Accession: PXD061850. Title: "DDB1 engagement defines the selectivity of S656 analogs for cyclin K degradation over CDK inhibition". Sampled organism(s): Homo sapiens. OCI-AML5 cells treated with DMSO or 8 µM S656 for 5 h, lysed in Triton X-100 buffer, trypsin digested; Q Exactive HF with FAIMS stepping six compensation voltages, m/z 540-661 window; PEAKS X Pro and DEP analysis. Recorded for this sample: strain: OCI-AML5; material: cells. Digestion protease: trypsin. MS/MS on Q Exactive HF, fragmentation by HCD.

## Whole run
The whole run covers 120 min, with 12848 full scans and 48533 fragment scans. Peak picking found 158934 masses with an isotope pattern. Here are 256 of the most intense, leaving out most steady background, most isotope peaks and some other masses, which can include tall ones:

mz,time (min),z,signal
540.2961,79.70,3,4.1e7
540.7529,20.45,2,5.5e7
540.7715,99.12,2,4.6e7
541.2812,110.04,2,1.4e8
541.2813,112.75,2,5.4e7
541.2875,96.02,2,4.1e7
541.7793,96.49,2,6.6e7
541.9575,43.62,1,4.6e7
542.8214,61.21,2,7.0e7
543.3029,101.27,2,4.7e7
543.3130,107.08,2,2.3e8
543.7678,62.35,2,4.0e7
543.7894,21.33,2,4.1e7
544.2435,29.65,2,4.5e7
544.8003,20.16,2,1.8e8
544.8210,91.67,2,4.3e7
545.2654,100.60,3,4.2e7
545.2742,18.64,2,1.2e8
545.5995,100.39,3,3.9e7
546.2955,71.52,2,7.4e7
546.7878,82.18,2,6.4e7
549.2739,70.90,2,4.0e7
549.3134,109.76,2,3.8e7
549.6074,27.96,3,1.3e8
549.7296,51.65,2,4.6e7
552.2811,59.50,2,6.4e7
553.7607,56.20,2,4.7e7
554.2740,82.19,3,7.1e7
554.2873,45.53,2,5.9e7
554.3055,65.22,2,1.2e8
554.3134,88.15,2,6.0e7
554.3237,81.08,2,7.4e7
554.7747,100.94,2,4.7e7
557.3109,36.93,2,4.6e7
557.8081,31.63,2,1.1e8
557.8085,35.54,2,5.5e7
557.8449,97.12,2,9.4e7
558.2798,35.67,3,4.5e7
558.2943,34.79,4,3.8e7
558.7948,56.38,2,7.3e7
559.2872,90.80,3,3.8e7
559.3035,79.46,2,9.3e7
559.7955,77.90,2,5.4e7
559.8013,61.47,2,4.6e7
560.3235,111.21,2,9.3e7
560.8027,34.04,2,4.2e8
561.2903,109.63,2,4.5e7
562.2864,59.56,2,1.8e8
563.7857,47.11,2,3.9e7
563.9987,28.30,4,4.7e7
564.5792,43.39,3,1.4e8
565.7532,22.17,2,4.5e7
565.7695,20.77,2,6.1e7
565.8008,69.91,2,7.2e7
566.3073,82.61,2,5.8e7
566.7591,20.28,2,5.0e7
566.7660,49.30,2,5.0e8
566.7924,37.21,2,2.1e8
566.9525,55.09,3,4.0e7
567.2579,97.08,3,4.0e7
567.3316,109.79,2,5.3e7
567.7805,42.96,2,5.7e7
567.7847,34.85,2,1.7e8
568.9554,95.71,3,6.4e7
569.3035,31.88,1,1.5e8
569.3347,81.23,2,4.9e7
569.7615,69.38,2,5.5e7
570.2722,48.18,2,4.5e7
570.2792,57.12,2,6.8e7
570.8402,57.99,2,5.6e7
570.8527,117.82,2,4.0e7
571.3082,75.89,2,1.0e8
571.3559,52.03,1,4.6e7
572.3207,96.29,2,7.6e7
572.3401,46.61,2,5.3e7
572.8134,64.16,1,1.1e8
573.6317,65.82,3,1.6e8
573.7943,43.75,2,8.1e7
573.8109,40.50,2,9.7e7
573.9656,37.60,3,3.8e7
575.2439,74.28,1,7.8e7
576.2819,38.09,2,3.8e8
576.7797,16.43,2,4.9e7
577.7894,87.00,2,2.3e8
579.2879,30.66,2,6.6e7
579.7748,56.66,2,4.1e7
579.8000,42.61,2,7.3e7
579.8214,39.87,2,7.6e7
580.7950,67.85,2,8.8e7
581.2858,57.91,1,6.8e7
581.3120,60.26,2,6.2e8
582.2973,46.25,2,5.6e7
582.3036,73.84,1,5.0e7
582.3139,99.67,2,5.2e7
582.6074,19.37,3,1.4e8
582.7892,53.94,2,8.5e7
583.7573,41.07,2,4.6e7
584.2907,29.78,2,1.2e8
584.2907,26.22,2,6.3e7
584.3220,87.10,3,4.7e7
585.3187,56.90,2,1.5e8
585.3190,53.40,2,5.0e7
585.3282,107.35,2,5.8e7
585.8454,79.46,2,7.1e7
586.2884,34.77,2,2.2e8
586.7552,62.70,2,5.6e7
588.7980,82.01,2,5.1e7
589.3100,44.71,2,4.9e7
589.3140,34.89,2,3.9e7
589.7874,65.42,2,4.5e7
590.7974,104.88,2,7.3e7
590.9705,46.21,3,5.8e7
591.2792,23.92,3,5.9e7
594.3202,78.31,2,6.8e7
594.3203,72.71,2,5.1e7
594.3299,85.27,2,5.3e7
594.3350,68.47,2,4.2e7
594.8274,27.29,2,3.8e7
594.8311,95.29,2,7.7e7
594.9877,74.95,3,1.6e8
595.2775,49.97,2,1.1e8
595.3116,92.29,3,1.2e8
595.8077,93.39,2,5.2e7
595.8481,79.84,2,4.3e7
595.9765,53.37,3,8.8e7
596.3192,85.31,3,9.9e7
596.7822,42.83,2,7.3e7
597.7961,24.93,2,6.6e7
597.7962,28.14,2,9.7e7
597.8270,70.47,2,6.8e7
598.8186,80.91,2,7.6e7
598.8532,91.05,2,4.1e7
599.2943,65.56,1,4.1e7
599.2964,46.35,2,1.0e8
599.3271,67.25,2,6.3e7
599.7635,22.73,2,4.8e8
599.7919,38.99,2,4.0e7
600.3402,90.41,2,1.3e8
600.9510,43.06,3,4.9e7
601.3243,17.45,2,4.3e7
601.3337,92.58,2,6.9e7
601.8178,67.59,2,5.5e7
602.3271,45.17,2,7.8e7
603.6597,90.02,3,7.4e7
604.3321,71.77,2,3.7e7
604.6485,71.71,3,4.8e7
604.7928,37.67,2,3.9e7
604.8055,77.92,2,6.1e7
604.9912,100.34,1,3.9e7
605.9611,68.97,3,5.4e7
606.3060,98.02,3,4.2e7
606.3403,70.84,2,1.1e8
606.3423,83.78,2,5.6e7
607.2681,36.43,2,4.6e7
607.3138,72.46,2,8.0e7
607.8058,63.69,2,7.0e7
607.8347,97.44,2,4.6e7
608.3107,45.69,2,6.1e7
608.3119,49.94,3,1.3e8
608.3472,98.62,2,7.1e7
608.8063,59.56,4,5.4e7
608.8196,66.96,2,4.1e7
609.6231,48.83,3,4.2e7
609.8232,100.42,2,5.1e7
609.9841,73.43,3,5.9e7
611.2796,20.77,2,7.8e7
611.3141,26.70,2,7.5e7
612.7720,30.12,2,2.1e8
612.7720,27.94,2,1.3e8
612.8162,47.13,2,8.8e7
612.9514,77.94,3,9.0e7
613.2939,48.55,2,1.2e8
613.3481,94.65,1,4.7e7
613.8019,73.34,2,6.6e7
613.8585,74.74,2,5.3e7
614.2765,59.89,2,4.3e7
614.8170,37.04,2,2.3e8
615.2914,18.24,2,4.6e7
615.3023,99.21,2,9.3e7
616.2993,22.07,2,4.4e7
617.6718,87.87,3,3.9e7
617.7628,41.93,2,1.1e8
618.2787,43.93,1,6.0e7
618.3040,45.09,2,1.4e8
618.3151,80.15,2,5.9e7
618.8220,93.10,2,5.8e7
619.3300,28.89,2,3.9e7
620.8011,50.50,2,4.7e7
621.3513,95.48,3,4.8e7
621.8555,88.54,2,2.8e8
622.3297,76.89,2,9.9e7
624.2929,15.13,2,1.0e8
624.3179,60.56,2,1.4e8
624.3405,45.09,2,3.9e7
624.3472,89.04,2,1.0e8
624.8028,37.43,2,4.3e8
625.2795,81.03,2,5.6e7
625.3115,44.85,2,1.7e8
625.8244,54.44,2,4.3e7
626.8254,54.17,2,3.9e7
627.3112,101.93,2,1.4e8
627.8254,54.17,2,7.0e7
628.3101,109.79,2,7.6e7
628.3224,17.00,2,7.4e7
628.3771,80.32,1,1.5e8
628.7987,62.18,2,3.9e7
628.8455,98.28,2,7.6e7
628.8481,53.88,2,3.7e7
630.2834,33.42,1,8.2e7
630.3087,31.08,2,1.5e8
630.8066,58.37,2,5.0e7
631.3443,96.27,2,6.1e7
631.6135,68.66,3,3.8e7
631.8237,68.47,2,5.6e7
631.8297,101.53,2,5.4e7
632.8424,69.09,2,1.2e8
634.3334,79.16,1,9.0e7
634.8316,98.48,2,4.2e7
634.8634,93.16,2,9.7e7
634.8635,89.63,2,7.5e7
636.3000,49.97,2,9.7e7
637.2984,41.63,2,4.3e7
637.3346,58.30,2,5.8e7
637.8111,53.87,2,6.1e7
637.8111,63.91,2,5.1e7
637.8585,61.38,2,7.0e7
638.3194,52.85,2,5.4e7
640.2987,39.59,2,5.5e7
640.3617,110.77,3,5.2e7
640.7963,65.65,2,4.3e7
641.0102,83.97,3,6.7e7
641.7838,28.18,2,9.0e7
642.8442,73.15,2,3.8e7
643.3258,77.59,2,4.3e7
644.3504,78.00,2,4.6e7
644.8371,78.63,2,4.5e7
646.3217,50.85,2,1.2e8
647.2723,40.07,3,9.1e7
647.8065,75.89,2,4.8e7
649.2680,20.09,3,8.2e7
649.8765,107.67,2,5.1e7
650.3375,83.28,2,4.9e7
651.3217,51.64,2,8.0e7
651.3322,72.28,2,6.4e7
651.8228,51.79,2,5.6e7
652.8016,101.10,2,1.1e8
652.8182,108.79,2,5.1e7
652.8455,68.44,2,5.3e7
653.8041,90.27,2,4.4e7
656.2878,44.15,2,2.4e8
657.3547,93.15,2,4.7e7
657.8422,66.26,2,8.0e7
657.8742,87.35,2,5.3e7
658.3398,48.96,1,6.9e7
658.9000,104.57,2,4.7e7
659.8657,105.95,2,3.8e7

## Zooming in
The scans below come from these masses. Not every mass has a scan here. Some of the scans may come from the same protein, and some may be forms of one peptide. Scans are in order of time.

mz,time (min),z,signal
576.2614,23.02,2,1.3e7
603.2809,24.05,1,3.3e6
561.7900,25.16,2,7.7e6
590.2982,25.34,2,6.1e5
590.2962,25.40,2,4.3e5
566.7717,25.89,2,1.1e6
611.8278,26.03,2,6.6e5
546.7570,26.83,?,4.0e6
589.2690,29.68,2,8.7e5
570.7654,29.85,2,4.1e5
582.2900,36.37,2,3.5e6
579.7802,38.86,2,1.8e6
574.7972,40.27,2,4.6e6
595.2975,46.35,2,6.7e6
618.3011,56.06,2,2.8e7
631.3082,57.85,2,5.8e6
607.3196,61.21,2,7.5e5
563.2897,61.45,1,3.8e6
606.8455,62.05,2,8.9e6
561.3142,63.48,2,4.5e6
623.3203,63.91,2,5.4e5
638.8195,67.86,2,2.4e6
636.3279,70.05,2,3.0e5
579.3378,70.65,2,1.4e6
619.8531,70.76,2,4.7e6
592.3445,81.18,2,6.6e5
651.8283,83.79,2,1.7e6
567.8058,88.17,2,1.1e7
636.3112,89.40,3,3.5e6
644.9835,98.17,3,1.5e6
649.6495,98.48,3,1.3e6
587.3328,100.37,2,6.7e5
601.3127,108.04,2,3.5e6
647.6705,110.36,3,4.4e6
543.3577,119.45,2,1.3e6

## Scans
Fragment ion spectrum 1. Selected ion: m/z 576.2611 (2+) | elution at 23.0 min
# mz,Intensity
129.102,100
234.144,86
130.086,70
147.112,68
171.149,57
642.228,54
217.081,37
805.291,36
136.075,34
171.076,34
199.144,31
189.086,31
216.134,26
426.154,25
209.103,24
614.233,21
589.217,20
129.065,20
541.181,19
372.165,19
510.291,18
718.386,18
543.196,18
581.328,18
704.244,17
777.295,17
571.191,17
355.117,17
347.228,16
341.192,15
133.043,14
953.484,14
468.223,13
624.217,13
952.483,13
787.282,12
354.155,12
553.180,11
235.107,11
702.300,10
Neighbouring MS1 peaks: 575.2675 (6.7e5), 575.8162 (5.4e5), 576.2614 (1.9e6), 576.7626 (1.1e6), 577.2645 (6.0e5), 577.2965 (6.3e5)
Call: TDGC[+57.0215]HAYLSK (confidence 99%)
Source protein: Adenylyl cyclase-associated protein 1 (CAP1, Q01518)
What each peak is: y1-H2O = 129.102, y1-NH3 = 130.086, imm. C(cam) = 133.043, imm. Y = 136.075, y1 = 147.112, a2 = 189.086, HA internal = 209.103, y2-H2O = 216.134, b2 = 217.081, y2 = 234.144, AY internal = 235.107, y3 = 347.228, GC[+57.0215]H internal = 355.117, HAY internal = 372.165, GC[+57.0215]HA internal = 426.154, y8 2+ = 468.223, y4 = 510.291, a5 = 543.196, b5-H2O = 553.180, b5 = 571.191, y5 = 581.328, a6 = 614.233, b6-H2O = 624.217, b6 = 642.228, y6 = 718.386, a7 = 777.295, b7-H2O = 787.282, b7 = 805.291

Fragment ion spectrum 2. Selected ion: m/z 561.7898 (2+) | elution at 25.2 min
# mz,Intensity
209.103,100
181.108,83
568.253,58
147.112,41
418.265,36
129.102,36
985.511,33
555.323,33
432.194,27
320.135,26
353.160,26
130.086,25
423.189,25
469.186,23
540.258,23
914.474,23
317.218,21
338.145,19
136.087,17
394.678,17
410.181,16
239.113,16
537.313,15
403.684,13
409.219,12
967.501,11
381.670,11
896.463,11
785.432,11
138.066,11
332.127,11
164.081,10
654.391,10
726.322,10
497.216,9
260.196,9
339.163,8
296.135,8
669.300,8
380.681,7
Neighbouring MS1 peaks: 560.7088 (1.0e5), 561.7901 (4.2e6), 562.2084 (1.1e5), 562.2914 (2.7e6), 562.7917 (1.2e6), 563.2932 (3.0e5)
Call: HAEMVHTGLK (confidence 99%)
Source protein: Adenylyl cyclase-associated protein 1 (CAP1, Q01518)
What each peak is: y1-H2O = 129.102, y1-NH3 = 130.086, y1 = 147.112, a2 = 181.108, b2 = 209.103, HT internal = 239.113, y2 = 260.196, HTG internal = 296.135, y3 = 317.218, b3-H2O = 320.135, AEM internal = 332.127, b3 = 338.145, b6 2+ = 353.160, b7-H2O 2+ = 394.678, b7 2+ = 403.684, HTGL internal = 409.219, y4 = 418.265, b8-H2O 2+ = 423.189, b8 2+ = 432.194, b4 = 469.186, EMVH internal = 497.216, y5-H2O = 537.313, a5 = 540.258, y5 = 555.323, b5 = 568.253, y6 = 654.391, y7 = 785.432, y8-H2O = 896.463, y8 = 914.474, y9-H2O = 967.501, y9 = 985.511

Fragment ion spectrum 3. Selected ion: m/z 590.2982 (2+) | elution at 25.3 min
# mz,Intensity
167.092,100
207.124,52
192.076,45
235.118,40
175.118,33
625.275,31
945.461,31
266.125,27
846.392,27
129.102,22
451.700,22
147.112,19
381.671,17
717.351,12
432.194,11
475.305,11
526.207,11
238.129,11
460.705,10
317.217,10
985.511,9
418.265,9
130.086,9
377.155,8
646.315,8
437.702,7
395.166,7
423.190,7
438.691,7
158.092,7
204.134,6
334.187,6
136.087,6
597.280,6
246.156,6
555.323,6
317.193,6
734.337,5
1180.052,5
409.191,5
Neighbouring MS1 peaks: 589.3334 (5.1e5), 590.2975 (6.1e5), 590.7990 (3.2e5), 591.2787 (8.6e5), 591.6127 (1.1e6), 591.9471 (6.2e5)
Relative to scan 2, the neutral mass is about 57.02 Da heavier. The peaks in common include scan 2's y1, y3, y4, y5 and y9. Shifted by that mass, divided by the ion's charge: that scan's b2 to 266.125, b3 to 395.166, b4 to 526.207, b5 to 625.275, b6 2+ to 381.671.
Call: H[+57.0215]AEMVHTGLK (confidence 65%); or [+57.0215]-HAEMVHTGLK (confidence 25%)
The site of the modification is ambiguous.
Source protein: Adenylyl cyclase-associated protein 1 (CAP1, Q01518)
What each peak is, taking the likeliest candidate: y1-H2O = 129.102, y1-NH3 = 130.086, y1 = 147.112, a1 = 167.092, a2 = 238.129, b2 = 266.125, y3 = 317.217, b3-H2O = 377.155, b6 2+ = 381.671, b3 = 395.166, y4 = 418.265, b7-H2O 2+ = 423.190, b7 2+ = 432.194, b8-H2O 2+ = 451.700, b8 2+ = 460.705, b4 = 526.207, y5 = 555.323, a5 = 597.280, b5 = 625.275, y9 = 985.511

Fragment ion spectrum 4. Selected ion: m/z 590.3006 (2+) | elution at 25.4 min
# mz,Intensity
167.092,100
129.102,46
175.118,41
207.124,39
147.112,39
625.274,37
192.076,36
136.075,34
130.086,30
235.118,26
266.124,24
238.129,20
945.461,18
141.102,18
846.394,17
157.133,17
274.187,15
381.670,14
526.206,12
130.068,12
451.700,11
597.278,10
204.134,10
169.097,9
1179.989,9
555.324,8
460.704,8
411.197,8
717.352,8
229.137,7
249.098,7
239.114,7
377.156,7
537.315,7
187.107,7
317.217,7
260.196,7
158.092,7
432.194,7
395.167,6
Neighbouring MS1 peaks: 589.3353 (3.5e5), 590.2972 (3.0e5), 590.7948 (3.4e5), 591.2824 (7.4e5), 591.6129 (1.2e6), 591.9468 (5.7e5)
Against scan 2, this peptide measures about 57.02 Da heavier. The peaks in common include scan 2's y1, y2, y3 and y5. Shifted by that mass, divided by the ion's charge: that scan's b2 to 266.124, b3 to 395.167, b4 to 526.206, b5 to 625.274, b6 2+ to 381.670.
Call: [+57.0215]-HAEMVHTGLK (confidence 55%); or H[+57.0215]AEMVHTGLK (confidence 15%)
The site of the modification is ambiguous.
Source protein: Adenylyl cyclase-associated protein 1 (CAP1, Q01518), if the peptide is right
What each peak is, taking the likeliest candidate: y1-H2O = 129.102, y1-NH3 = 130.086, y1 = 147.112, a1 = 167.092, a2 = 238.129, HT internal = 239.114, y2 = 260.196, b2 = 266.124, y3 = 317.217, b3-H2O = 377.156, b6 2+ = 381.670, b3 = 395.167, b7 2+ = 432.194, b8-H2O 2+ = 451.700, b8 2+ = 460.704, b4 = 526.206, y5-H2O = 537.315, y5 = 555.324, a5 = 597.278, b5 = 625.274

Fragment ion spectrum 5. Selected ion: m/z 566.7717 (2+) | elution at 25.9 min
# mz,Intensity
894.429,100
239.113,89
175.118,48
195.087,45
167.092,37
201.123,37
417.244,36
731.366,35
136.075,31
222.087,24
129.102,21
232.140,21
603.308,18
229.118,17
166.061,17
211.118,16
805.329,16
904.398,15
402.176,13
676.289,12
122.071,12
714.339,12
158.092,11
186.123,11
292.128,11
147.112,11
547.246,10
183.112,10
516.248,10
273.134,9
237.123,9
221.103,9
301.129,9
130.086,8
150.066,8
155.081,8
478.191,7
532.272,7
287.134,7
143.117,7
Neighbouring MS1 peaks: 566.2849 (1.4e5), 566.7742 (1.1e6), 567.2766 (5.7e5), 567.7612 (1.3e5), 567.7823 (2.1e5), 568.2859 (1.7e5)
Call: THYQADIER (confidence 99%)
Source protein: Fatty acid CoA ligase Acsl3 (ACSL3, O95573)
What each peak is: imm. Y = 136.075, y1-NH3 = 158.092, y1 = 175.118, DI-CO internal = 201.123, a2 = 211.118, b2-H2O = 221.103, DI internal = 229.118, b2 = 239.113, HY-CO internal = 273.134, y2-NH3 = 287.134, YQ internal = 292.128, HY internal = 301.129, b3 = 402.176, y3 = 417.244, YQAD internal = 478.191, y8 2+ = 516.248, y4 = 532.272, y5 = 603.308, y6-NH3 = 714.339, y6 = 731.366, y7 = 894.429

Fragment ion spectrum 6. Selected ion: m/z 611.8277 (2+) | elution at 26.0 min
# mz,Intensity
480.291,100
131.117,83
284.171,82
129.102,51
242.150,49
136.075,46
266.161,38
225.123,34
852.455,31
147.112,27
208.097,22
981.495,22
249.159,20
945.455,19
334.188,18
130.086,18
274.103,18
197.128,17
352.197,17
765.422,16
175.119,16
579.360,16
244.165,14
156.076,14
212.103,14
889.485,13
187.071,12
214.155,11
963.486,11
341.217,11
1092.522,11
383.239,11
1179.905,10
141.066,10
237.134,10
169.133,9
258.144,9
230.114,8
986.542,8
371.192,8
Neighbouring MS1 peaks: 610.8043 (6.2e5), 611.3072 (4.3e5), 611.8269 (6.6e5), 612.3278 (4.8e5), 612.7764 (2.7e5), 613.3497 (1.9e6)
Call: LQESGEVPVHK (confidence 99%)
Source protein: Protein lin-7 homolog A (LIN7A, O14910)
What each peak is: y1-H2O = 129.102, y1-NH3 = 130.086, y1 = 147.112, VP-CO internal = 169.133, GE internal = 187.071, VP internal = 197.128, a2 = 214.155, b2-NH3 = 225.123, VH internal = 237.134, b2 = 242.150, y2-H2O = 266.161, ESG internal = 274.103, y2 = 284.171, PVH internal = 334.188, b3 = 371.192, y3 = 383.239, y4 = 480.291, y5 = 579.360, y7 = 765.422, y8 = 852.455, y9-H2O = 963.486, y9 = 981.495, y10-NH3 = 1092.522

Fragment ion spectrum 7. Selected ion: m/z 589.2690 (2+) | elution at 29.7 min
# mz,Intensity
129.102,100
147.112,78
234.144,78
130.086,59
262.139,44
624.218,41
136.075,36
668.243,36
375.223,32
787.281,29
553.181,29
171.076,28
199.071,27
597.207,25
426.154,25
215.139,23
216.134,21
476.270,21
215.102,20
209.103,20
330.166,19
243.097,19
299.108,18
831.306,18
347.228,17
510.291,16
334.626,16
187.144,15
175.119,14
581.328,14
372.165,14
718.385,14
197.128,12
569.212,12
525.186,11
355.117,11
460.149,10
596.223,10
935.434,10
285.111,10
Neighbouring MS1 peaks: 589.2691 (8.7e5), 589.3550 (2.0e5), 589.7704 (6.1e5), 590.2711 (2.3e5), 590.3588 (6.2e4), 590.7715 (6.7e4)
Compared with scan 1, this peptide measures about 26.02 Da heavier. Shared peaks include scan 1's y1, y2, y3, y4, y5 and y6. Shifted by that mass: that scan's b2 to 243.097, b5 to 597.207, b6 to 668.243, b7 to 831.306.
Call: [+26.0157]-TDGC[+57.0215]HAYLSK (confidence 90%)
Source protein: Adenylyl cyclase-associated protein 1 (CAP1, Q01518)
What each peak is: y1-H2O = 129.102, y1-NH3 = 130.086, imm. Y = 136.075, y1 = 147.112, HA internal = 209.103, a2 = 215.102, y2-H2O = 216.134, y2 = 234.144, b2 = 243.097, b5 2+ = 299.108, b6 2+ = 334.626, y3 = 347.228, GC[+57.0215]H internal = 355.117, HAY internal = 372.165, GC[+57.0215]HA internal = 426.154, b4 = 460.149, y4 = 510.291, a5 = 569.212, y5 = 581.328, b5 = 597.207, b6 = 668.243, y6 = 718.385, b7 = 831.306, y8 = 935.434

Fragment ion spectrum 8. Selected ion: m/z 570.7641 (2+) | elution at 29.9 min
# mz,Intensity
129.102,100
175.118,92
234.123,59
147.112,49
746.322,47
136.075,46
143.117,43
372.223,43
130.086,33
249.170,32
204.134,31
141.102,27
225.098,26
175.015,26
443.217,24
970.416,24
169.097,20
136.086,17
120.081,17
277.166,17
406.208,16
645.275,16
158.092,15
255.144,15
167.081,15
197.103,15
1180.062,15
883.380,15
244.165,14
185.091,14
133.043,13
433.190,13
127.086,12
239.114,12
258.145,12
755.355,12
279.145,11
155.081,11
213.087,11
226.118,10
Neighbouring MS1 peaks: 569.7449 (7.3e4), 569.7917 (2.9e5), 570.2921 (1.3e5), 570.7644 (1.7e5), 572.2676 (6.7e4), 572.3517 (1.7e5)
Call: AVSHTSDMHR (confidence 99%)
Source protein: Adenylyl cyclase-associated protein 1 (CAP1, Q01518)
What each peak is: a2 = 143.117, y1-NH3 = 158.092, y1 = 175.118, b3 = 258.145, y7-H2O 2+ = 433.190, y3 = 443.217, y5 = 645.275, y6 = 746.322, y7 = 883.380, y8 = 970.416

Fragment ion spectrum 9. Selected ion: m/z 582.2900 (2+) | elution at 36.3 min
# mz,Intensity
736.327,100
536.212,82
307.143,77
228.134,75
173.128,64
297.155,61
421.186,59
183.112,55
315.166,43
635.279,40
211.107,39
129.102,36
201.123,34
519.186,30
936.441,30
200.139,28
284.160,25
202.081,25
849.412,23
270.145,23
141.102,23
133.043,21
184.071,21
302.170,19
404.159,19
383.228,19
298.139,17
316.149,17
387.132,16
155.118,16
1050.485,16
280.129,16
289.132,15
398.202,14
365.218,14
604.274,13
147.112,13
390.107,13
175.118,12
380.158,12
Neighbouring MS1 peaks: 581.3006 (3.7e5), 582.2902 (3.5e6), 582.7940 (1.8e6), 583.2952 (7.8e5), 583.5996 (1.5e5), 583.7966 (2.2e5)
Call: INSITVDNC[+57.0215]K (confidence 99%)
Source protein: Adenylyl cyclase-associated protein 1 (CAP1, Q01518)
What each peak is: y1-H2O = 129.102, imm. C(cam) = 133.043, y1 = 147.112, SI-CO internal = 173.128, SI-H2O internal = 183.112, NS-H2O internal = 184.071, a2 = 200.139, SI internal = 201.123, NS internal = 202.081, b2-NH3 = 211.107, b2 = 228.134, SIT-H2O internal = 284.160, y2-H2O = 289.132, b3-H2O = 297.155, b3-NH3 = 298.139, SIT internal = 302.170, y2 = 307.143, b3 = 315.166, TVD internal = 316.149, DNC[+57.0215] internal = 390.107, y3-NH3 = 404.159, y3 = 421.186, y4-NH3 = 519.186, y4 = 536.212, y5 = 635.279, y6 = 736.327, y7 = 849.412, y8 = 936.441, y9 = 1050.485

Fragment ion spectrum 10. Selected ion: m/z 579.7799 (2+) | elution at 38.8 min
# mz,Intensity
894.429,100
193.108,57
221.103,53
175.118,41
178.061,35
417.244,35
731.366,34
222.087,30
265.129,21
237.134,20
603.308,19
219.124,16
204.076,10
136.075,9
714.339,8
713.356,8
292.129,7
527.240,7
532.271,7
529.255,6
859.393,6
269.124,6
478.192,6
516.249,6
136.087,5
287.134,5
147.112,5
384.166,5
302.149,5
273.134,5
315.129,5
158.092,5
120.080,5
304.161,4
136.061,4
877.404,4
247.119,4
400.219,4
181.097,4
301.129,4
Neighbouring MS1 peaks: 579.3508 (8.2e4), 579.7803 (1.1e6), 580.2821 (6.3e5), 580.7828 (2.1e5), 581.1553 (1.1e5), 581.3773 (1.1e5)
Compared with scan 5, the neutral mass is about 26.02 Da heavier. The peaks in common include that scan's y1, y3, y4, y5, y6, y7 and y8 2+. Moved by the same mass: that scan's b2 to 265.129.
Call: [+26.0157]-THYQADIER (confidence 90%)
Source protein: Fatty acid CoA ligase Acsl3 (ACSL3, O95573)
What each peak is: imm. Y = 136.075, y1-NH3 = 158.092, y1 = 175.118, a2 = 237.134, b2-H2O = 247.119, b2 = 265.129, HY-CO internal = 273.134, y2-NH3 = 287.134, YQ internal = 292.129, HY internal = 301.129, y2 = 304.161, QAD internal = 315.129, y3-NH3 = 400.219, y3 = 417.244, YQAD internal = 478.192, y8 2+ = 516.249, y4 = 532.271, y5 = 603.308, y6-H2O = 713.356, y6-NH3 = 714.339, y6 = 731.366, y7-NH3 = 877.404, y7 = 894.429

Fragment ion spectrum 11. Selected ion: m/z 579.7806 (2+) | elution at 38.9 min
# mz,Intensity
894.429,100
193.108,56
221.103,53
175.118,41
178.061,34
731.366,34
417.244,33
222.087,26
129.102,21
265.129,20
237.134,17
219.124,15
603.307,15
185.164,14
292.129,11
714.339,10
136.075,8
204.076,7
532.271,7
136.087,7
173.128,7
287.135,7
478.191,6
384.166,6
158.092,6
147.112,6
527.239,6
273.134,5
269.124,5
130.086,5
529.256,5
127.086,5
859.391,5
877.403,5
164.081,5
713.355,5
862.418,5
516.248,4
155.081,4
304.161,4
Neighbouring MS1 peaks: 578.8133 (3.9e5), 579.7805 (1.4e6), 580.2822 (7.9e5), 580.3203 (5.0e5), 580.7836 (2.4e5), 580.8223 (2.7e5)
The same precursor as scan 10 and at about the same time. Shared peaks include that scan's y1, y2, y3, y4, y5, y6, y7 and y8 2+.
Call: [+26.0157]-THYQADIER (confidence 85%)
Source protein: Fatty acid CoA ligase Acsl3 (ACSL3, O95573)
What each peak is: imm. Y = 136.075, y1-NH3 = 158.092, y1 = 175.118, a2 = 237.134, b2 = 265.129, y2-NH3 = 287.135, YQ internal = 292.129, y2 = 304.161, y3 = 417.244, YQAD internal = 478.191, y8 2+ = 516.248, y4 = 532.271, y5 = 603.307, y6-H2O = 713.355, y6-NH3 = 714.339, y6 = 731.366, y7-NH3 = 877.403, y7 = 894.429

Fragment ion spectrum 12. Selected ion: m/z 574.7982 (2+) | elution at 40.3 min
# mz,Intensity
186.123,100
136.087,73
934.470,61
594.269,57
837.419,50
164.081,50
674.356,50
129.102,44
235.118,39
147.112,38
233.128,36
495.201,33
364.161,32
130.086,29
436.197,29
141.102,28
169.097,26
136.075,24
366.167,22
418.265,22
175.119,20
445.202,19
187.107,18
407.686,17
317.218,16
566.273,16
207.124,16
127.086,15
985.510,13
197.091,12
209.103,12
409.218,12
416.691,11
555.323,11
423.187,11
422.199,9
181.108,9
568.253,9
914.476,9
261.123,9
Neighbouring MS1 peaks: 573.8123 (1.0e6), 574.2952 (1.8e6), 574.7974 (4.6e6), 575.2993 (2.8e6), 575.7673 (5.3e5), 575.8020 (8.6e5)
Relative to scan 2, the neutral mass is about 26.02 Da heavier. Recurring here: that scan's y1, y3, y4, y5, y8 and y9. Shifted by that mass, divided by the ion's charge: scan 2's b2 to 235.118, b3 to 364.161, b4 to 495.201, b5 to 594.269, b6 2+ to 366.167.
Call: [+26.0157]-HAEMVHTGLK (confidence 85%)
Source protein: Adenylyl cyclase-associated protein 1 (CAP1, Q01518)
What each peak is: y1-H2O = 129.102, y1-NH3 = 130.086, a1 = 136.087, y1 = 147.112, b1 = 164.081, a2 = 207.124, b2 = 235.118, y3 = 317.218, b3 = 364.161, b6 2+ = 366.167, b7-H2O 2+ = 407.686, HTGL internal = 409.218, b7 2+ = 416.691, y4 = 418.265, b8-H2O 2+ = 436.197, b8 2+ = 445.202, b4 = 495.201, y5 = 555.323, a5 = 566.273, b5 = 594.269, y8 = 914.476, y9 = 985.510

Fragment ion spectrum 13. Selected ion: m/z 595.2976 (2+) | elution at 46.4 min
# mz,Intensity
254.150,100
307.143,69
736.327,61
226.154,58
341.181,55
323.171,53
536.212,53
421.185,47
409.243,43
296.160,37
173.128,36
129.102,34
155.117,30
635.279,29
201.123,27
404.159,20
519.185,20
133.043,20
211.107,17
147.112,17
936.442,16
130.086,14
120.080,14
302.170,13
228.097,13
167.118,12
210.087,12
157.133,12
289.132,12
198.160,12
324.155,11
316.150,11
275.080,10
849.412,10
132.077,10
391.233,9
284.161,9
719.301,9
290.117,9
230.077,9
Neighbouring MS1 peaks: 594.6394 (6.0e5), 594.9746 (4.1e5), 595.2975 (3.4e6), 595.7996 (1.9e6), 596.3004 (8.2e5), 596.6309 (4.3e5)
Against scan 9, this peptide measures about 26.02 Da heavier. Shared peaks include that scan's y1, y2, y3, y4, y5, y6, y7 and y8. Shifted by that mass: scan 9's b2 to 254.150, b3 to 341.181.
Call: [+26.0157]-INSITVDNC[+57.0215]K (confidence 90%)
Source protein: Adenylyl cyclase-associated protein 1 (CAP1, Q01518)
What each peak is: y1-H2O = 129.102, y1-NH3 = 130.086, imm. C(cam) = 133.043, y1 = 147.112, SI-CO internal = 173.128, SI internal = 201.123, a2 = 226.154, DN internal = 230.077, b2 = 254.150, NC[+57.0215] internal = 275.080, SIT-H2O internal = 284.161, y2-H2O = 289.132, y2-NH3 = 290.117, SIT internal = 302.170, y2 = 307.143, TVD internal = 316.150, b3-H2O = 323.171, b3-NH3 = 324.155, b3 = 341.181, y3-NH3 = 404.159, y3 = 421.185, y4-NH3 = 519.185, y4 = 536.212, y5 = 635.279, y6-NH3 = 719.301, y6 = 736.327, y7 = 849.412, y8 = 936.442

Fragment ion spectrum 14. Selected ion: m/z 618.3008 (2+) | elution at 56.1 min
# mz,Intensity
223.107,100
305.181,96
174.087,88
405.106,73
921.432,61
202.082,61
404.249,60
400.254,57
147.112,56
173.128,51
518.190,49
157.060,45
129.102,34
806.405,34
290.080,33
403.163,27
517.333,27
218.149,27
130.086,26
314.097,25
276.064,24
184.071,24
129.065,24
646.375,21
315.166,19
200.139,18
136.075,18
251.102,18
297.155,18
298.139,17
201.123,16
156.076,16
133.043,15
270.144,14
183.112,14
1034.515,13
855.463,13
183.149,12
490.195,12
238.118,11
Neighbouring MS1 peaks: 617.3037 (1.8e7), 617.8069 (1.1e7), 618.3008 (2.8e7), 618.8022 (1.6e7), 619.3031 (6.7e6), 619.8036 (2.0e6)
Call: NSLDC[+57.0215]EIVSAK (confidence 99%)
Source protein: Adenylyl cyclase-associated protein 1 (CAP1, Q01518)
What each peak is: y1-H2O = 129.102, y1-NH3 = 130.086, imm. C(cam) = 133.043, y1 = 147.112, a2 = 174.087, b2-H2O = 184.071, y2-H2O = 200.139, y2-NH3 = 201.123, b2 = 202.082, y2 = 218.149, DC[+57.0215] internal = 276.064, C[+57.0215]E internal = 290.080, b3-H2O = 297.155, b3-NH3 = 298.139, y3 = 305.181, b3 = 315.166, C[+57.0215]EI internal = 403.163, y4 = 404.249, DC[+57.0215]E internal = 405.106, y5 = 517.333, LDC[+57.0215]E internal = 518.190, y6 = 646.375, y7 = 806.405, y8 = 921.432, y9 = 1034.515

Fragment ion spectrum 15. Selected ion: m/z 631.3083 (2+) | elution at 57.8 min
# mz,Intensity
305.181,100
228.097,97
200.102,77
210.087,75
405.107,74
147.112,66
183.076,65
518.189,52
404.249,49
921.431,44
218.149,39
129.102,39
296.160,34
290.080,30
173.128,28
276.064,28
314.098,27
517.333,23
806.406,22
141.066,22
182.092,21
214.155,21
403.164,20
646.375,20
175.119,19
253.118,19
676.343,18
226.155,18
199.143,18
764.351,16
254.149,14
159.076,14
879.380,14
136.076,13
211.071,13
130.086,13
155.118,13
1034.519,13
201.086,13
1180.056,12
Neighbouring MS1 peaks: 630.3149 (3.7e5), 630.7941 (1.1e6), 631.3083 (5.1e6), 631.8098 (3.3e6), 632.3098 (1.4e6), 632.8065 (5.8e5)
Relative to scan 14, the neutral mass is about 26.02 Da heavier. Shared peaks include scan 14's y2, y3, y4, y5, y6, y7, y8 and y9. Shifted by that mass: that scan's b2 to 228.097.
Call: [+26.0157]-NSLDC[+57.0215]EIVSAK (confidence 85%)
Source protein: Adenylyl cyclase-associated protein 1 (CAP1, Q01518)
What each peak is: y1-H2O = 129.102, y1-NH3 = 130.086, b1 = 141.066, y1 = 147.112, SA internal = 159.076, a2 = 200.102, b2-H2O = 210.087, b2-NH3 = 211.071, y2 = 218.149, b2 = 228.097, DC[+57.0215] internal = 276.064, C[+57.0215]E internal = 290.080, y3 = 305.181, C[+57.0215]EI internal = 403.164, y4 = 404.249, DC[+57.0215]E internal = 405.107, y5 = 517.333, LDC[+57.0215]E internal = 518.189, y6 = 646.375, y7 = 806.406, y8 = 921.431, y9 = 1034.519

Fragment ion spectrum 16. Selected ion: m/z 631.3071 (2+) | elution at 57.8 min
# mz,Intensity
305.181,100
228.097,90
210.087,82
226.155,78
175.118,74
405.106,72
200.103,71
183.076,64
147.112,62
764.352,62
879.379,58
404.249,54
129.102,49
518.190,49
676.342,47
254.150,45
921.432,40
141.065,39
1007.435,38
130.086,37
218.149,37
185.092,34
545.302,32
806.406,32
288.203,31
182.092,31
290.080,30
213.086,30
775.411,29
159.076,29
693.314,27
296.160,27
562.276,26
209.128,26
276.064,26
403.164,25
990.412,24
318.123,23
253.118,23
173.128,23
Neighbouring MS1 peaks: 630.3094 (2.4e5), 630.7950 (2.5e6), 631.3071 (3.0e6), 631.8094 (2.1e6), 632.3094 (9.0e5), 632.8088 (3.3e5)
The same precursor as scan 15 and at about the same time. The peaks in common include that scan's b1, b2, y1, y2, y3, y4, y7 and y8.
Call: [+26.0157]-NSLDC[+57.0215]EIVSAK (confidence 85%)
Source protein: Adenylyl cyclase-associated protein 1 (CAP1, Q01518)
What each peak is: y1-H2O = 129.102, y1-NH3 = 130.086, b1 = 141.065, y1 = 147.112, a2 = 200.103, b2-H2O = 210.087, y2 = 218.149, b2 = 228.097, y3 = 305.181, C[+57.0215]EI internal = 403.164, y4 = 404.249, DC[+57.0215]E internal = 405.106, LDC[+57.0215]E internal = 518.190, y7 = 806.406, y8 = 921.432

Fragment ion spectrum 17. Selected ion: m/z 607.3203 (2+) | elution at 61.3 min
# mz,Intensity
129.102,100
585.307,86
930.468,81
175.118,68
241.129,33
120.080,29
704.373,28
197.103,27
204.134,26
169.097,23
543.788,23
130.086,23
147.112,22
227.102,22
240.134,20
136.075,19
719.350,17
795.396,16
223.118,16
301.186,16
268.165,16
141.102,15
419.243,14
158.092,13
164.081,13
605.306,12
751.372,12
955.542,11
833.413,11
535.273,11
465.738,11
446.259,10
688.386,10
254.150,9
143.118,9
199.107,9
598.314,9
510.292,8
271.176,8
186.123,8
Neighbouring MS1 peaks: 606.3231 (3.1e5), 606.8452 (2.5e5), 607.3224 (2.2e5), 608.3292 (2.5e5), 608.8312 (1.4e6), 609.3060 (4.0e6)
Call: [+26.0157]-TRPEVGEMLR (confidence 90%)
Source protein: Chaperone Ric-8A (RIC8A, Q9NPQ8)
What each peak is: y1-NH3 = 158.092, y1 = 175.118, y2-NH3 = 271.176, y3 = 419.243, y8 2+ = 465.738, y9-NH3 2+ = 535.273, y9 2+ = 543.788, parent-H2O 2+ = 598.314, y5 = 605.306, y6 = 704.373, b7 = 795.396, y7 = 833.413, y8 = 930.468

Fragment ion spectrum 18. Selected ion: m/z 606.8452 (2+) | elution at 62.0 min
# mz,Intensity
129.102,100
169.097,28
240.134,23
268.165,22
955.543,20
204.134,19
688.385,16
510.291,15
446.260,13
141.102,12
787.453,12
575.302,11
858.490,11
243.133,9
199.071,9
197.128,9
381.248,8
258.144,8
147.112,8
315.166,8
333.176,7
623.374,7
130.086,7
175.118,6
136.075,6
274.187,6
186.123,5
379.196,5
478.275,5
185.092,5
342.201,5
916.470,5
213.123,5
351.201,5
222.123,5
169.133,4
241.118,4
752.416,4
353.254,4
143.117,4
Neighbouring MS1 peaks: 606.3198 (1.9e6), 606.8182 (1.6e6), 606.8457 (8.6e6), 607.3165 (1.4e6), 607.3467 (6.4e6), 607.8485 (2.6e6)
Call: KEPAVLELEGK (confidence 99%)
Source protein: Adenylyl cyclase-associated protein 1 (CAP1, Q01518)
What each peak is: y1-H2O = 129.102, y1-NH3 = 130.086, y1 = 147.112, y2-H2O = 186.123, y2 = 204.134, b2-H2O = 240.134, b2-NH3 = 241.118, b2 = 258.144, PAV internal = 268.165, y3-H2O = 315.166, y3 = 333.176, VLE internal = 342.201, PAVL internal = 381.248, y4 = 446.260, y9 2+ = 478.275, PAVLE internal = 510.291, y5 = 575.302, PAVLEL internal = 623.374, y6 = 688.385, y7 = 787.453, y8 = 858.490, y9 = 955.543

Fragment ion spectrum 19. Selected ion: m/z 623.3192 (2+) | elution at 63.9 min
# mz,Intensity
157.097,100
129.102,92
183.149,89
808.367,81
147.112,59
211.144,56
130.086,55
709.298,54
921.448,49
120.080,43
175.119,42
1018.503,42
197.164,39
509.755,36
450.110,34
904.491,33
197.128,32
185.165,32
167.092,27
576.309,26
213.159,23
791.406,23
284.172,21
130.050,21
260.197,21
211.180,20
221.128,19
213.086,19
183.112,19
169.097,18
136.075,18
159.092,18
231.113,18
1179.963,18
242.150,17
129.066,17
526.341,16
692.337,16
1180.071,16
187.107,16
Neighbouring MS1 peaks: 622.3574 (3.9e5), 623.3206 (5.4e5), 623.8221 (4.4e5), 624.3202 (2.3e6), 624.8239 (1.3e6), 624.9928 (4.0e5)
Call: VGAPLVC[+57.0215]C[+57.0215]EIK (confidence 99%)
Source protein: Fatty acid CoA ligase Acsl3 (ACSL3, O95573)
What each peak is: GA internal = 129.066, a2 = 129.102, y1-NH3 = 130.086, y1 = 147.112, b2 = 157.097, AP internal = 169.097, PL-CO internal = 183.149, LV-CO internal = 185.165, PL internal = 211.144, LV internal = 213.159, y2 = 260.197, C[+57.0215]C[+57.0215]E internal = 450.110, y8 2+ = 509.755, y5 = 709.298, y6 = 808.367, y7 = 921.448, y8 = 1018.503

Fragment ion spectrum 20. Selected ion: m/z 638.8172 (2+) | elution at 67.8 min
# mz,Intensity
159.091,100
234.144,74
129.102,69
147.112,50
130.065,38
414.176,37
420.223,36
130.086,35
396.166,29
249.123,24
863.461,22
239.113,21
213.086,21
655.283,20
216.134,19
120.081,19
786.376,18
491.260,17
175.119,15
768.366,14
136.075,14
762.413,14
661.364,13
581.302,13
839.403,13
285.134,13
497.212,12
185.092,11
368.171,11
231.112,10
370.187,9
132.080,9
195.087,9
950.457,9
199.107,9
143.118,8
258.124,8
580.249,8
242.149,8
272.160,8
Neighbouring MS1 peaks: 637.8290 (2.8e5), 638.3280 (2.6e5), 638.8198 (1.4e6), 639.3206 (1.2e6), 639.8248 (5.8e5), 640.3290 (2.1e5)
Call: EFHTTGLAWSK (confidence 99%)
Source protein: Adenylyl cyclase-associated protein 1 (CAP1, Q01518)
What each peak is: imm. F = 120.081, y1-H2O = 129.102, y1-NH3 = 130.086, y1 = 147.112, imm. W = 159.091, y2-H2O = 216.134, y2 = 234.144, HT internal = 239.113, GLA internal = 242.149, a2 = 249.123, AW internal = 258.124, TGL internal = 272.160, FH internal = 285.134, b3-H2O = 396.166, b3 = 414.176, y3 = 420.223, y4 = 491.260, b4-H2O = 497.212, b6-H2O = 655.283, y6 = 661.364, y7 = 762.413, b7-H2O = 768.366, b7 = 786.376, b8-H2O = 839.403, y8 = 863.461

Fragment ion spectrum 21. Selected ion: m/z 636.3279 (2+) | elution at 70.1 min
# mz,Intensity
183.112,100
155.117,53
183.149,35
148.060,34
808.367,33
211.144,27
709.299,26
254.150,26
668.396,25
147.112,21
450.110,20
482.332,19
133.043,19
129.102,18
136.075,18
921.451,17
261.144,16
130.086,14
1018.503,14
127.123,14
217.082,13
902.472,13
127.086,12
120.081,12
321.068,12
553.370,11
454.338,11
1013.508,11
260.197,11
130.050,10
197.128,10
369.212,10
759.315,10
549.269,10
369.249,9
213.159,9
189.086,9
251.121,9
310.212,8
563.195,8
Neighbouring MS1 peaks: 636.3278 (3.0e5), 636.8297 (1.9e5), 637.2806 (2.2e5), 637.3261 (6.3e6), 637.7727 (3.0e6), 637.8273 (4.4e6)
Compared with scan 19, this peptide measures about 26.02 Da heavier. The peaks in common include that scan's y1, y2, y5, y6, y7 and y8. Moved by the same mass: that scan's b2 to 183.112.
Call: [+26.0157]-VGAPLVC[+57.0215]C[+57.0215]EIK (confidence 85%)
Source protein: Fatty acid CoA ligase Acsl3 (ACSL3, O95573)
What each peak is: y1-H2O = 129.102, y1-NH3 = 130.086, imm. C(cam) = 133.043, y1 = 147.112, a2 = 155.117, b2 = 183.112, PL-CO internal = 183.149, PL internal = 211.144, LV internal = 213.159, b3 = 254.150, y2 = 260.197, PLV internal = 310.212, C[+57.0215]C[+57.0215] internal = 321.068, C[+57.0215]C[+57.0215]E internal = 450.110, y4 = 549.269, C[+57.0215]C[+57.0215]EI internal = 563.195, y5 = 709.299, PLVC[+57.0215]C[+57.0215]E internal = 759.315, y6 = 808.367, y7 = 921.451, y8 = 1018.503

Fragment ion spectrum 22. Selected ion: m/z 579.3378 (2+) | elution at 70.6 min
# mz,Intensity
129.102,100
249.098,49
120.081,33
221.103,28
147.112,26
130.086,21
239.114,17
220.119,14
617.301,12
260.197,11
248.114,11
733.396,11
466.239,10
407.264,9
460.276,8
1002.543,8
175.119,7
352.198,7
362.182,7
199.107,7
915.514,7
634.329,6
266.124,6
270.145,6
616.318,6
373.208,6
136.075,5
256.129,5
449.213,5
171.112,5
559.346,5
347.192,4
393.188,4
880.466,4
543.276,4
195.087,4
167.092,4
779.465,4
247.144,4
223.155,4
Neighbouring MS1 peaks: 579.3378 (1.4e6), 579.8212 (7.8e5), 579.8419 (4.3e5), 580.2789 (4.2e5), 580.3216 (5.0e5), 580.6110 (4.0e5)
Call: QHLSSVVFIK (confidence 99%)
Source protein: Eukaryotic translation elongation factor 1 epsilon-1 (EEF1E1, O43324)
What each peak is: imm. F = 120.081, y1-H2O = 129.102, y1-NH3 = 130.086, y1 = 147.112, VF internal = 247.144, b2-H2O = 248.114, b2-NH3 = 249.098, y2 = 260.197, b2 = 266.124, b3-NH3 = 362.182, SSVV internal = 373.208, y3 = 407.264, b4-NH3 = 449.213, b4 = 466.239, b6-H2O = 634.329, b7-H2O = 733.396, y7 = 779.465, b8-H2O = 880.466

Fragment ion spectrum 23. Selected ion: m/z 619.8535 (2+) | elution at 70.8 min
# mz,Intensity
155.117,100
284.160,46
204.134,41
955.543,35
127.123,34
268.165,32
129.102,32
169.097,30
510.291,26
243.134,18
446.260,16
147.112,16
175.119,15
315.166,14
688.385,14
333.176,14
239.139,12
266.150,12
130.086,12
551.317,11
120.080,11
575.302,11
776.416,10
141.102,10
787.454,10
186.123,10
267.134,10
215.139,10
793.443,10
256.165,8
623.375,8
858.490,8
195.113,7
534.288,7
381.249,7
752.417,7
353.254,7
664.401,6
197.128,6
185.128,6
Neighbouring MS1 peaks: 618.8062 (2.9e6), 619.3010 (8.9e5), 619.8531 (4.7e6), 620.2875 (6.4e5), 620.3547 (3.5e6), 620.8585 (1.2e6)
Compared with scan 18, the neutral mass is about 26.02 Da heavier. Recurring here: that scan's y2, y3, y4, y5, y6, y7, y8 and y9. Moved by the same mass: that scan's b2 to 284.160.
Call: [+26.0157]-KEPAVLELEGK (confidence 90%)
Source protein: Adenylyl cyclase-associated protein 1 (CAP1, Q01518)
What each peak is: a1 = 127.123, y1-H2O = 129.102, y1-NH3 = 130.086, PA-CO internal = 141.102, y1 = 147.112, b1 = 155.117, PA internal = 169.097, y2-H2O = 186.123, y2 = 204.134, LE-CO internal = 215.139, LE internal = 243.134, a2 = 256.165, b2-H2O = 266.150, b2-NH3 = 267.134, PAV internal = 268.165, b2 = 284.160, y3-H2O = 315.166, y3 = 333.176, PAVL internal = 381.249, y4 = 446.260, PAVLE internal = 510.291, b5-NH3 = 534.288, b5 = 551.317, y5 = 575.302, PAVLEL internal = 623.375, b6 = 664.401, y6 = 688.385, b7-NH3 = 776.416, y7 = 787.454, b7 = 793.443, y8 = 858.490, y9 = 955.543

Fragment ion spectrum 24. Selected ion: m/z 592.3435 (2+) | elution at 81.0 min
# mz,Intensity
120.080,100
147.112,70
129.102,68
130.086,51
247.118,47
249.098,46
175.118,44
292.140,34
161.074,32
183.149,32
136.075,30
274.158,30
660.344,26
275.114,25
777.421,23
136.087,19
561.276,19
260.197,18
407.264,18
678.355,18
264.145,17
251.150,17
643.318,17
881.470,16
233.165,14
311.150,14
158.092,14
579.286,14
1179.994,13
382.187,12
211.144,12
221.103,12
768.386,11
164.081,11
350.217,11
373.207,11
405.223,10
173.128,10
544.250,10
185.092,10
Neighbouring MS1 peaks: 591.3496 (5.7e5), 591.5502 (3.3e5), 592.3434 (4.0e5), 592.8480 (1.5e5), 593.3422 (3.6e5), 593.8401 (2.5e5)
Compared with scan 22, this peptide measures about 26.01 Da heavier. Shared peaks include that scan's y1, y2 and y3. Moved by the same mass: scan 22's b2 to 292.140.
Call: [+26.0157]-QHLSSVVFIK (confidence 90%)
Source protein: Eukaryotic translation elongation factor 1 epsilon-1 (EEF1E1, O43324)
What each peak is: imm. F = 120.080, y1-H2O = 129.102, y1-NH3 = 130.086, y1 = 147.112, HL internal = 251.150, y2 = 260.197, a2 = 264.145, b2-NH3 = 275.114, b2 = 292.140, SSVV internal = 373.207, b3 = 405.223, y3 = 407.264, b5-H2O = 561.276, b5 = 579.286, b6-H2O = 660.344, b6 = 678.355, b7 = 777.421

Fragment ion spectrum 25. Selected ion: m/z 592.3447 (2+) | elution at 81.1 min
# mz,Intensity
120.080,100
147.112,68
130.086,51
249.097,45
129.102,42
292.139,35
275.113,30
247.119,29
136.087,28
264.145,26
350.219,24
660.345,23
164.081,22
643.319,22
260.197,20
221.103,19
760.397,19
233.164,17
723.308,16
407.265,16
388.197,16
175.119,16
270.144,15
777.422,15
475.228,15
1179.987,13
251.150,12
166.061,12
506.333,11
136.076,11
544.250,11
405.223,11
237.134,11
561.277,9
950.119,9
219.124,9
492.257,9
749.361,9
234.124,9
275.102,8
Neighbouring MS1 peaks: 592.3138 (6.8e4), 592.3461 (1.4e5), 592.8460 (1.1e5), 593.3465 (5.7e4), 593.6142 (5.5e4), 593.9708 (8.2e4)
Same precursor as scan 24 and at about the same time. Recurring here: that scan's b2, b3, b7, y1, y2 and y3.
Call: [+26.0157]-QHLSSVVFIK (confidence 85%)
Source protein: Eukaryotic translation elongation factor 1 epsilon-1 (EEF1E1, O43324)
What each peak is: imm. F = 120.080, y1-H2O = 129.102, y1-NH3 = 130.086, y1 = 147.112, HL internal = 251.150, y2 = 260.197, a2 = 264.145, b2-NH3 = 275.113, b2 = 292.139, b3-NH3 = 388.197, b3 = 405.223, y3 = 407.265, b4-NH3 = 475.228, b4 = 492.257, y4 = 506.333, b5-H2O = 561.277, b6-H2O = 660.345, b7-NH3 = 760.397, b7 = 777.422

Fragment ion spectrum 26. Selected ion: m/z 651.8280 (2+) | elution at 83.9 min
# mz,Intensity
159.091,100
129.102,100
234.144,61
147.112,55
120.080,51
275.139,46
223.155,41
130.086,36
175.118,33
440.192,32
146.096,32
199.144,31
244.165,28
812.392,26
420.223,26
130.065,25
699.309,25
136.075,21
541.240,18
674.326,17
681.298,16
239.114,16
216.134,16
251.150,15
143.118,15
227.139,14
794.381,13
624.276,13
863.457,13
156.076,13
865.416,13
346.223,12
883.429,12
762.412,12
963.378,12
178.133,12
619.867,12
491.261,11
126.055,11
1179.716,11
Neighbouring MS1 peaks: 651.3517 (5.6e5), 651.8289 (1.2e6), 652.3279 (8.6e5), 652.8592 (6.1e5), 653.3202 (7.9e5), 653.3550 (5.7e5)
Against scan 20, the neutral mass is about 26.02 Da heavier. Recurring here: that scan's y1, y2, y3, y4, y7 and y8. Shifted by that mass: that scan's b3 to 440.192, b7 to 812.392.
Call: [+26.0157]-EFHTTGLAWSK (confidence 90%)
Source protein: Adenylyl cyclase-associated protein 1 (CAP1, Q01518)
What each peak is: imm. F = 120.080, y1-H2O = 129.102, y1-NH3 = 130.086, y1 = 147.112, imm. W = 159.091, y2-H2O = 216.134, y2 = 234.144, HT internal = 239.114, a2 = 275.139, y3 = 420.223, b3 = 440.192, y4 = 491.261, b4 = 541.240, b5-H2O = 624.276, b6-H2O = 681.298, b6 = 699.309, y7 = 762.412, b7-H2O = 794.381, b7 = 812.392, y8 = 863.457, b8-H2O = 865.416, b8 = 883.429

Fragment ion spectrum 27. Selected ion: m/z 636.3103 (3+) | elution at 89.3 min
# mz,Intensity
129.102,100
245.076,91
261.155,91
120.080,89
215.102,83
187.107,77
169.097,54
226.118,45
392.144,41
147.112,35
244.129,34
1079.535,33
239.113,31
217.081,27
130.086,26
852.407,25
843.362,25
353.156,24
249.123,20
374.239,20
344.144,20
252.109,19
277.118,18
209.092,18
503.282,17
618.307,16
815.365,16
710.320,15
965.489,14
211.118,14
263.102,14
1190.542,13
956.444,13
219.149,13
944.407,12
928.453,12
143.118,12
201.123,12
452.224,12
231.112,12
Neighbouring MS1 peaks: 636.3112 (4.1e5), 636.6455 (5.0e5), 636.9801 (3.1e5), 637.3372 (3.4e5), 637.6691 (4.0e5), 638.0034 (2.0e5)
Call: VDEFVTHNLSFDEINK (confidence 99%)
Source protein: Alcohol dehydrogenase class-3 (ADH5, P11766)
What each peak is: imm. F = 120.080, y1-H2O = 129.102, y1-NH3 = 130.086, y1 = 147.112, a2 = 187.107, VT internal = 201.123, TH-CO internal = 211.118, b2 = 215.102, DE-CO internal = 217.081, TH internal = 239.113, y2-NH3 = 244.129, DE internal = 245.076, EF-CO internal = 249.123, HN internal = 252.109, y2 = 261.155, FD internal = 263.102, EF internal = 277.118, b3 = 344.144, THN internal = 353.156, y3 = 374.239, DEF internal = 392.144, VTHN internal = 452.224, y4 = 503.282, y5 = 618.307, b14-NH3 2+ = 815.365, y7 = 852.407, y8 = 965.489, y9 = 1079.535

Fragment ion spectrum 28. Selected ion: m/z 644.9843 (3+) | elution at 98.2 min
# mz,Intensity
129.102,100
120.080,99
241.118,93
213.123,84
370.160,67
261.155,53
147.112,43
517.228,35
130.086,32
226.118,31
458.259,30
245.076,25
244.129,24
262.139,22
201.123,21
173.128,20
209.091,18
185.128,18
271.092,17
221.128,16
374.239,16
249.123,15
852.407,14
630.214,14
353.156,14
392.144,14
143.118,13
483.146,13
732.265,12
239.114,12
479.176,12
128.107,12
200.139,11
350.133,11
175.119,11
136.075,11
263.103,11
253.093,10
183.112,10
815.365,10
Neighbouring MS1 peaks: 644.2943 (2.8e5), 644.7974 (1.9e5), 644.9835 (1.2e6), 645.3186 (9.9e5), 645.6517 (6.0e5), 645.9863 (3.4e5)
Call: [+26.0157]-VDEFVTHNLSFDEINK (confidence 40%)
Source protein: Alcohol dehydrogenase class-3 (ADH5, P11766), if the peptide is right
What each peak is: imm. F = 120.080, y1-H2O = 129.102, y1-NH3 = 130.086, y1 = 147.112, VT-CO internal = 173.128, VT-H2O internal = 183.112, VT internal = 201.123, a2 = 213.123, TH internal = 239.114, b2 = 241.118, y2-NH3 = 244.129, DE internal = 245.076, y2 = 261.155, FD internal = 263.103, SFD internal = 350.133, THN internal = 353.156, b3 = 370.160, y3 = 374.239, DEF internal = 392.144, SFDE internal = 479.176, b4 = 517.228, y7 = 852.407

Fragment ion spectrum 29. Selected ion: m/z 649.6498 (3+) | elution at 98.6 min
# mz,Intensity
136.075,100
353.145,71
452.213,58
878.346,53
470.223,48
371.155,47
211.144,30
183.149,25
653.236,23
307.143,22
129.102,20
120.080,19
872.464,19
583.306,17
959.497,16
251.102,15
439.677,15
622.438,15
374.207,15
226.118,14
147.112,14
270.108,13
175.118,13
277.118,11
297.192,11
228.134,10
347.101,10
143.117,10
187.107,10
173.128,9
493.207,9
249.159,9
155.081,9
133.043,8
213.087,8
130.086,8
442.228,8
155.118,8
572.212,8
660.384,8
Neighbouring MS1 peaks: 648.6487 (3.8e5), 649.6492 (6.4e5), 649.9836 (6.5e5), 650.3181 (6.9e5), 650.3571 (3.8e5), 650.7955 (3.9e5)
Call: [+26.0157]-AGDTVIPLYIPQC[+57.0215]GEC[+57.0215]K (confidence 90%)
Source protein: Alcohol dehydrogenase class-3 (ADH5, P11766)
What each peak is: y1-H2O = 129.102, y1-NH3 = 130.086, imm. C(cam) = 133.043, imm. Y = 136.075, y1 = 147.112, b2 = 155.081, IP-CO internal = 183.149, IP internal = 211.144, PQ internal = 226.118, b3 = 270.108, y2 = 307.143, C[+57.0215]GE internal = 347.101, b4-H2O = 353.145, b4 = 371.155, PLY internal = 374.207, y7 2+ = 439.677, a5 = 442.228, b5-H2O = 452.213, b5 = 470.223, y4 = 493.207, PQC[+57.0215]GE internal = 572.212, b6 = 583.306, y5 = 653.236, y7 = 878.346

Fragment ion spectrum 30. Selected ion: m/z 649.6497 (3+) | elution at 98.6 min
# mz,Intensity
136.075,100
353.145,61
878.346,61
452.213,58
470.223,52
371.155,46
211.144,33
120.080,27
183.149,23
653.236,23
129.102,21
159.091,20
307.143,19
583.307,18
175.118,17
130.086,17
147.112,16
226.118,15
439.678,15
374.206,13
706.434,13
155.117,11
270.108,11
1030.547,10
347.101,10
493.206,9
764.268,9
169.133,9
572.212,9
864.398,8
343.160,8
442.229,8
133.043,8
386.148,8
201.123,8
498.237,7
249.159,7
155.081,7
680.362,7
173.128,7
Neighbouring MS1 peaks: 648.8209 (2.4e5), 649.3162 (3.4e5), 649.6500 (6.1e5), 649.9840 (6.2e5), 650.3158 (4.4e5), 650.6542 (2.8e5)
Same precursor as scan 29 and at about the same time. Shared peaks include scan 29's b5, b6, y1, y2, y4, y5, y7 and y7 2+.
Call: [+26.0157]-AGDTVIPLYIPQC[+57.0215]GEC[+57.0215]K (confidence 90%)
Source protein: Alcohol dehydrogenase class-3 (ADH5, P11766)
What each peak is: y1-H2O = 129.102, y1-NH3 = 130.086, imm. C(cam) = 133.043, imm. Y = 136.075, y1 = 147.112, b2 = 155.081, TV-CO internal = 173.128, IP-CO internal = 183.149, TV internal = 201.123, IP internal = 211.144, PQ internal = 226.118, b3 = 270.108, y2 = 307.143, a4 = 343.160, C[+57.0215]GE internal = 347.101, b4-H2O = 353.145, b4 = 371.155, PLY internal = 374.206, PQC[+57.0215] internal = 386.148, y7 2+ = 439.678, a5 = 442.229, b5-H2O = 452.213, b5 = 470.223, y4 = 493.206, PQC[+57.0215]GE internal = 572.212, b6 = 583.307, y5 = 653.236, b7 = 680.362, y6-NH3 = 764.268, y7 = 878.346

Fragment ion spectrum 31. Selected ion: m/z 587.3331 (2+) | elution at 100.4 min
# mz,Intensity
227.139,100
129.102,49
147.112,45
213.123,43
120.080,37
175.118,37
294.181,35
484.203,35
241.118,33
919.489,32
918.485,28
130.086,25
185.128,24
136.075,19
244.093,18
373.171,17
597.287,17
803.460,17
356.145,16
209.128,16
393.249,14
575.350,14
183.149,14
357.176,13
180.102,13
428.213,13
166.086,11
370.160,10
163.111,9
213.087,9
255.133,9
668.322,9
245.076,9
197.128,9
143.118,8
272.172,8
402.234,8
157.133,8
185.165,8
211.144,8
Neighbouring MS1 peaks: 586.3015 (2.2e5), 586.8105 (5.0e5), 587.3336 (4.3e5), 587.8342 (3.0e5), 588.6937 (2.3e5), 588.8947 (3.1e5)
Call: [+26.0157]-VDDQIAIVFK (confidence 90%)
Source protein: Serine/threonine-protein phosphatase 2A activator (PTPA, Q15257)
What each peak is: imm. F = 120.080, y1-H2O = 129.102, y1-NH3 = 130.086, y1 = 147.112, a2 = 213.123, b2 = 241.118, y2 = 294.181, b3 = 356.145, DQI internal = 357.176, y3 = 393.249, DQIA internal = 428.213, b4 = 484.203, b5 = 597.287, b6 = 668.322

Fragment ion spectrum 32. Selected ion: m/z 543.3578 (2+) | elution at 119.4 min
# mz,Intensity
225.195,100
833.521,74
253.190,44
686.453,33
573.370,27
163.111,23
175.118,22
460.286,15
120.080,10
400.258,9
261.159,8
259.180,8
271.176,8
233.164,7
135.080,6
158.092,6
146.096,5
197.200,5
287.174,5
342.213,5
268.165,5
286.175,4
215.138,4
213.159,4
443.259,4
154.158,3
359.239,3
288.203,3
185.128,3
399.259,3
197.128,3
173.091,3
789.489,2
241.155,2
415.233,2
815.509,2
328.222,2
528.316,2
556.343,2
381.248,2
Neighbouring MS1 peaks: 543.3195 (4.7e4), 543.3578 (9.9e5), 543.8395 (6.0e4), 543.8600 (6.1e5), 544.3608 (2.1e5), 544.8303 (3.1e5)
Call: [+26.0157]-LLFLLTALR (confidence 80%)
Source protein: Chaperone Ric-8A (RIC8A, Q9NPQ8), if the peptide is right
What each peak is: imm. F = 120.080, y1-NH3 = 158.092, TA internal = 173.091, y1 = 175.118, AL internal = 185.128, LT-H2O internal = 197.128, LT internal = 215.138, a2 = 225.195, LF-CO internal = 233.164, b2 = 253.190, LF internal = 261.159, LTA-H2O internal = 268.165, y2-NH3 = 271.176, LTA internal = 286.175, y2 = 288.203, LLT internal = 328.222, y3-NH3 = 342.213, y3 = 359.239, LLTA internal = 399.259, b3 = 400.258, y4-NH3 = 443.259, y4 = 460.286, y5-NH3 = 556.343, y5 = 573.370, y6 = 686.453, y7-H2O = 815.509, y7 = 833.521

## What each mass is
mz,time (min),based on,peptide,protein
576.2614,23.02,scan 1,TDGC[+57.0215]HAYLSK,CAP1
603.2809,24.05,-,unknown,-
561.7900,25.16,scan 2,HAEMVHTGLK,CAP1
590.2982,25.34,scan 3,H[+57.0215]AEMVHTGLK (site uncertain),CAP1
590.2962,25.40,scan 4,[+57.0215]-HAEMVHTGLK (uncertain),"CAP1, if the peptide is right"
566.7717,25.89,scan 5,THYQADIER,ACSL3
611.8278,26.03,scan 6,LQESGEVPVHK,LIN7A
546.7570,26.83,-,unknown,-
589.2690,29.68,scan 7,[+26.0157]-TDGC[+57.0215]HAYLSK,CAP1
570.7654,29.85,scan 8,AVSHTSDMHR,CAP1
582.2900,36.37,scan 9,INSITVDNC[+57.0215]K,CAP1
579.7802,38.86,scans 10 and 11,[+26.0157]-THYQADIER,ACSL3
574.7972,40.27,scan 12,[+26.0157]-HAEMVHTGLK,CAP1
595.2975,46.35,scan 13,[+26.0157]-INSITVDNC[+57.0215]K,CAP1
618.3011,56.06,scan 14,NSLDC[+57.0215]EIVSAK,CAP1
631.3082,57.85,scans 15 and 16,[+26.0157]-NSLDC[+57.0215]EIVSAK,CAP1
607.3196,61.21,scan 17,[+26.0157]-TRPEVGEMLR,RIC8A
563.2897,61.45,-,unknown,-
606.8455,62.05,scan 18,KEPAVLELEGK,CAP1
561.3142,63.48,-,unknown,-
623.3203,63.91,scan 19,VGAPLVC[+57.0215]C[+57.0215]EIK,ACSL3
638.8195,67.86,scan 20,EFHTTGLAWSK,CAP1
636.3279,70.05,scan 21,[+26.0157]-VGAPLVC[+57.0215]C[+57.0215]EIK,ACSL3
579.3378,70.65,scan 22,QHLSSVVFIK,EEF1E1
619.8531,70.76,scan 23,[+26.0157]-KEPAVLELEGK,CAP1
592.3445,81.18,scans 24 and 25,[+26.0157]-QHLSSVVFIK,EEF1E1
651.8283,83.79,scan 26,[+26.0157]-EFHTTGLAWSK,CAP1
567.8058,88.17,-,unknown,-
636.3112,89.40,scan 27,VDEFVTHNLSFDEINK,ADH5
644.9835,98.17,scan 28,[+26.0157]-VDEFVTHNLSFDEINK (only a guess),"ADH5, if the peptide is right"
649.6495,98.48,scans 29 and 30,[+26.0157]-AGDTVIPLYIPQC[+57.0215]GEC[+57.0215]K,ADH5
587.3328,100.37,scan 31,[+26.0157]-VDDQIAIVFK,PTPA
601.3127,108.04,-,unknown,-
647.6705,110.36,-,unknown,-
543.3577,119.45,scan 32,[+26.0157]-LLFLLTALR (uncertain),"RIC8A, if the peptide is right"

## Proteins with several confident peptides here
- Scans 1, 2, 3, 7, 8, 9, 12, 13, 14, 15, 16, 18, 20, 23 and 26: 7 peptides of Adenylyl cyclase-associated protein 1 (CAP1, Q01518). These scans cover residues 20-29, 72-81, 199-209, 317-327, 367-376 and 413-433 of its 475 residues. Scan 4 may belong here too.
- Scans 5, 10, 11, 19 and 21: 2 peptides of Fatty acid CoA ligase Acsl3 (ACSL3, O95573). These scans cover residues 497-507 and 707-715 of its 720 residues.
- Scans 27, 29 and 30: 2 peptides of Alcohol dehydrogenase class-3 (ADH5, P11766). These scans cover residues 85-101 and 342-357 of its 374 residues. Scan 28 may belong here too.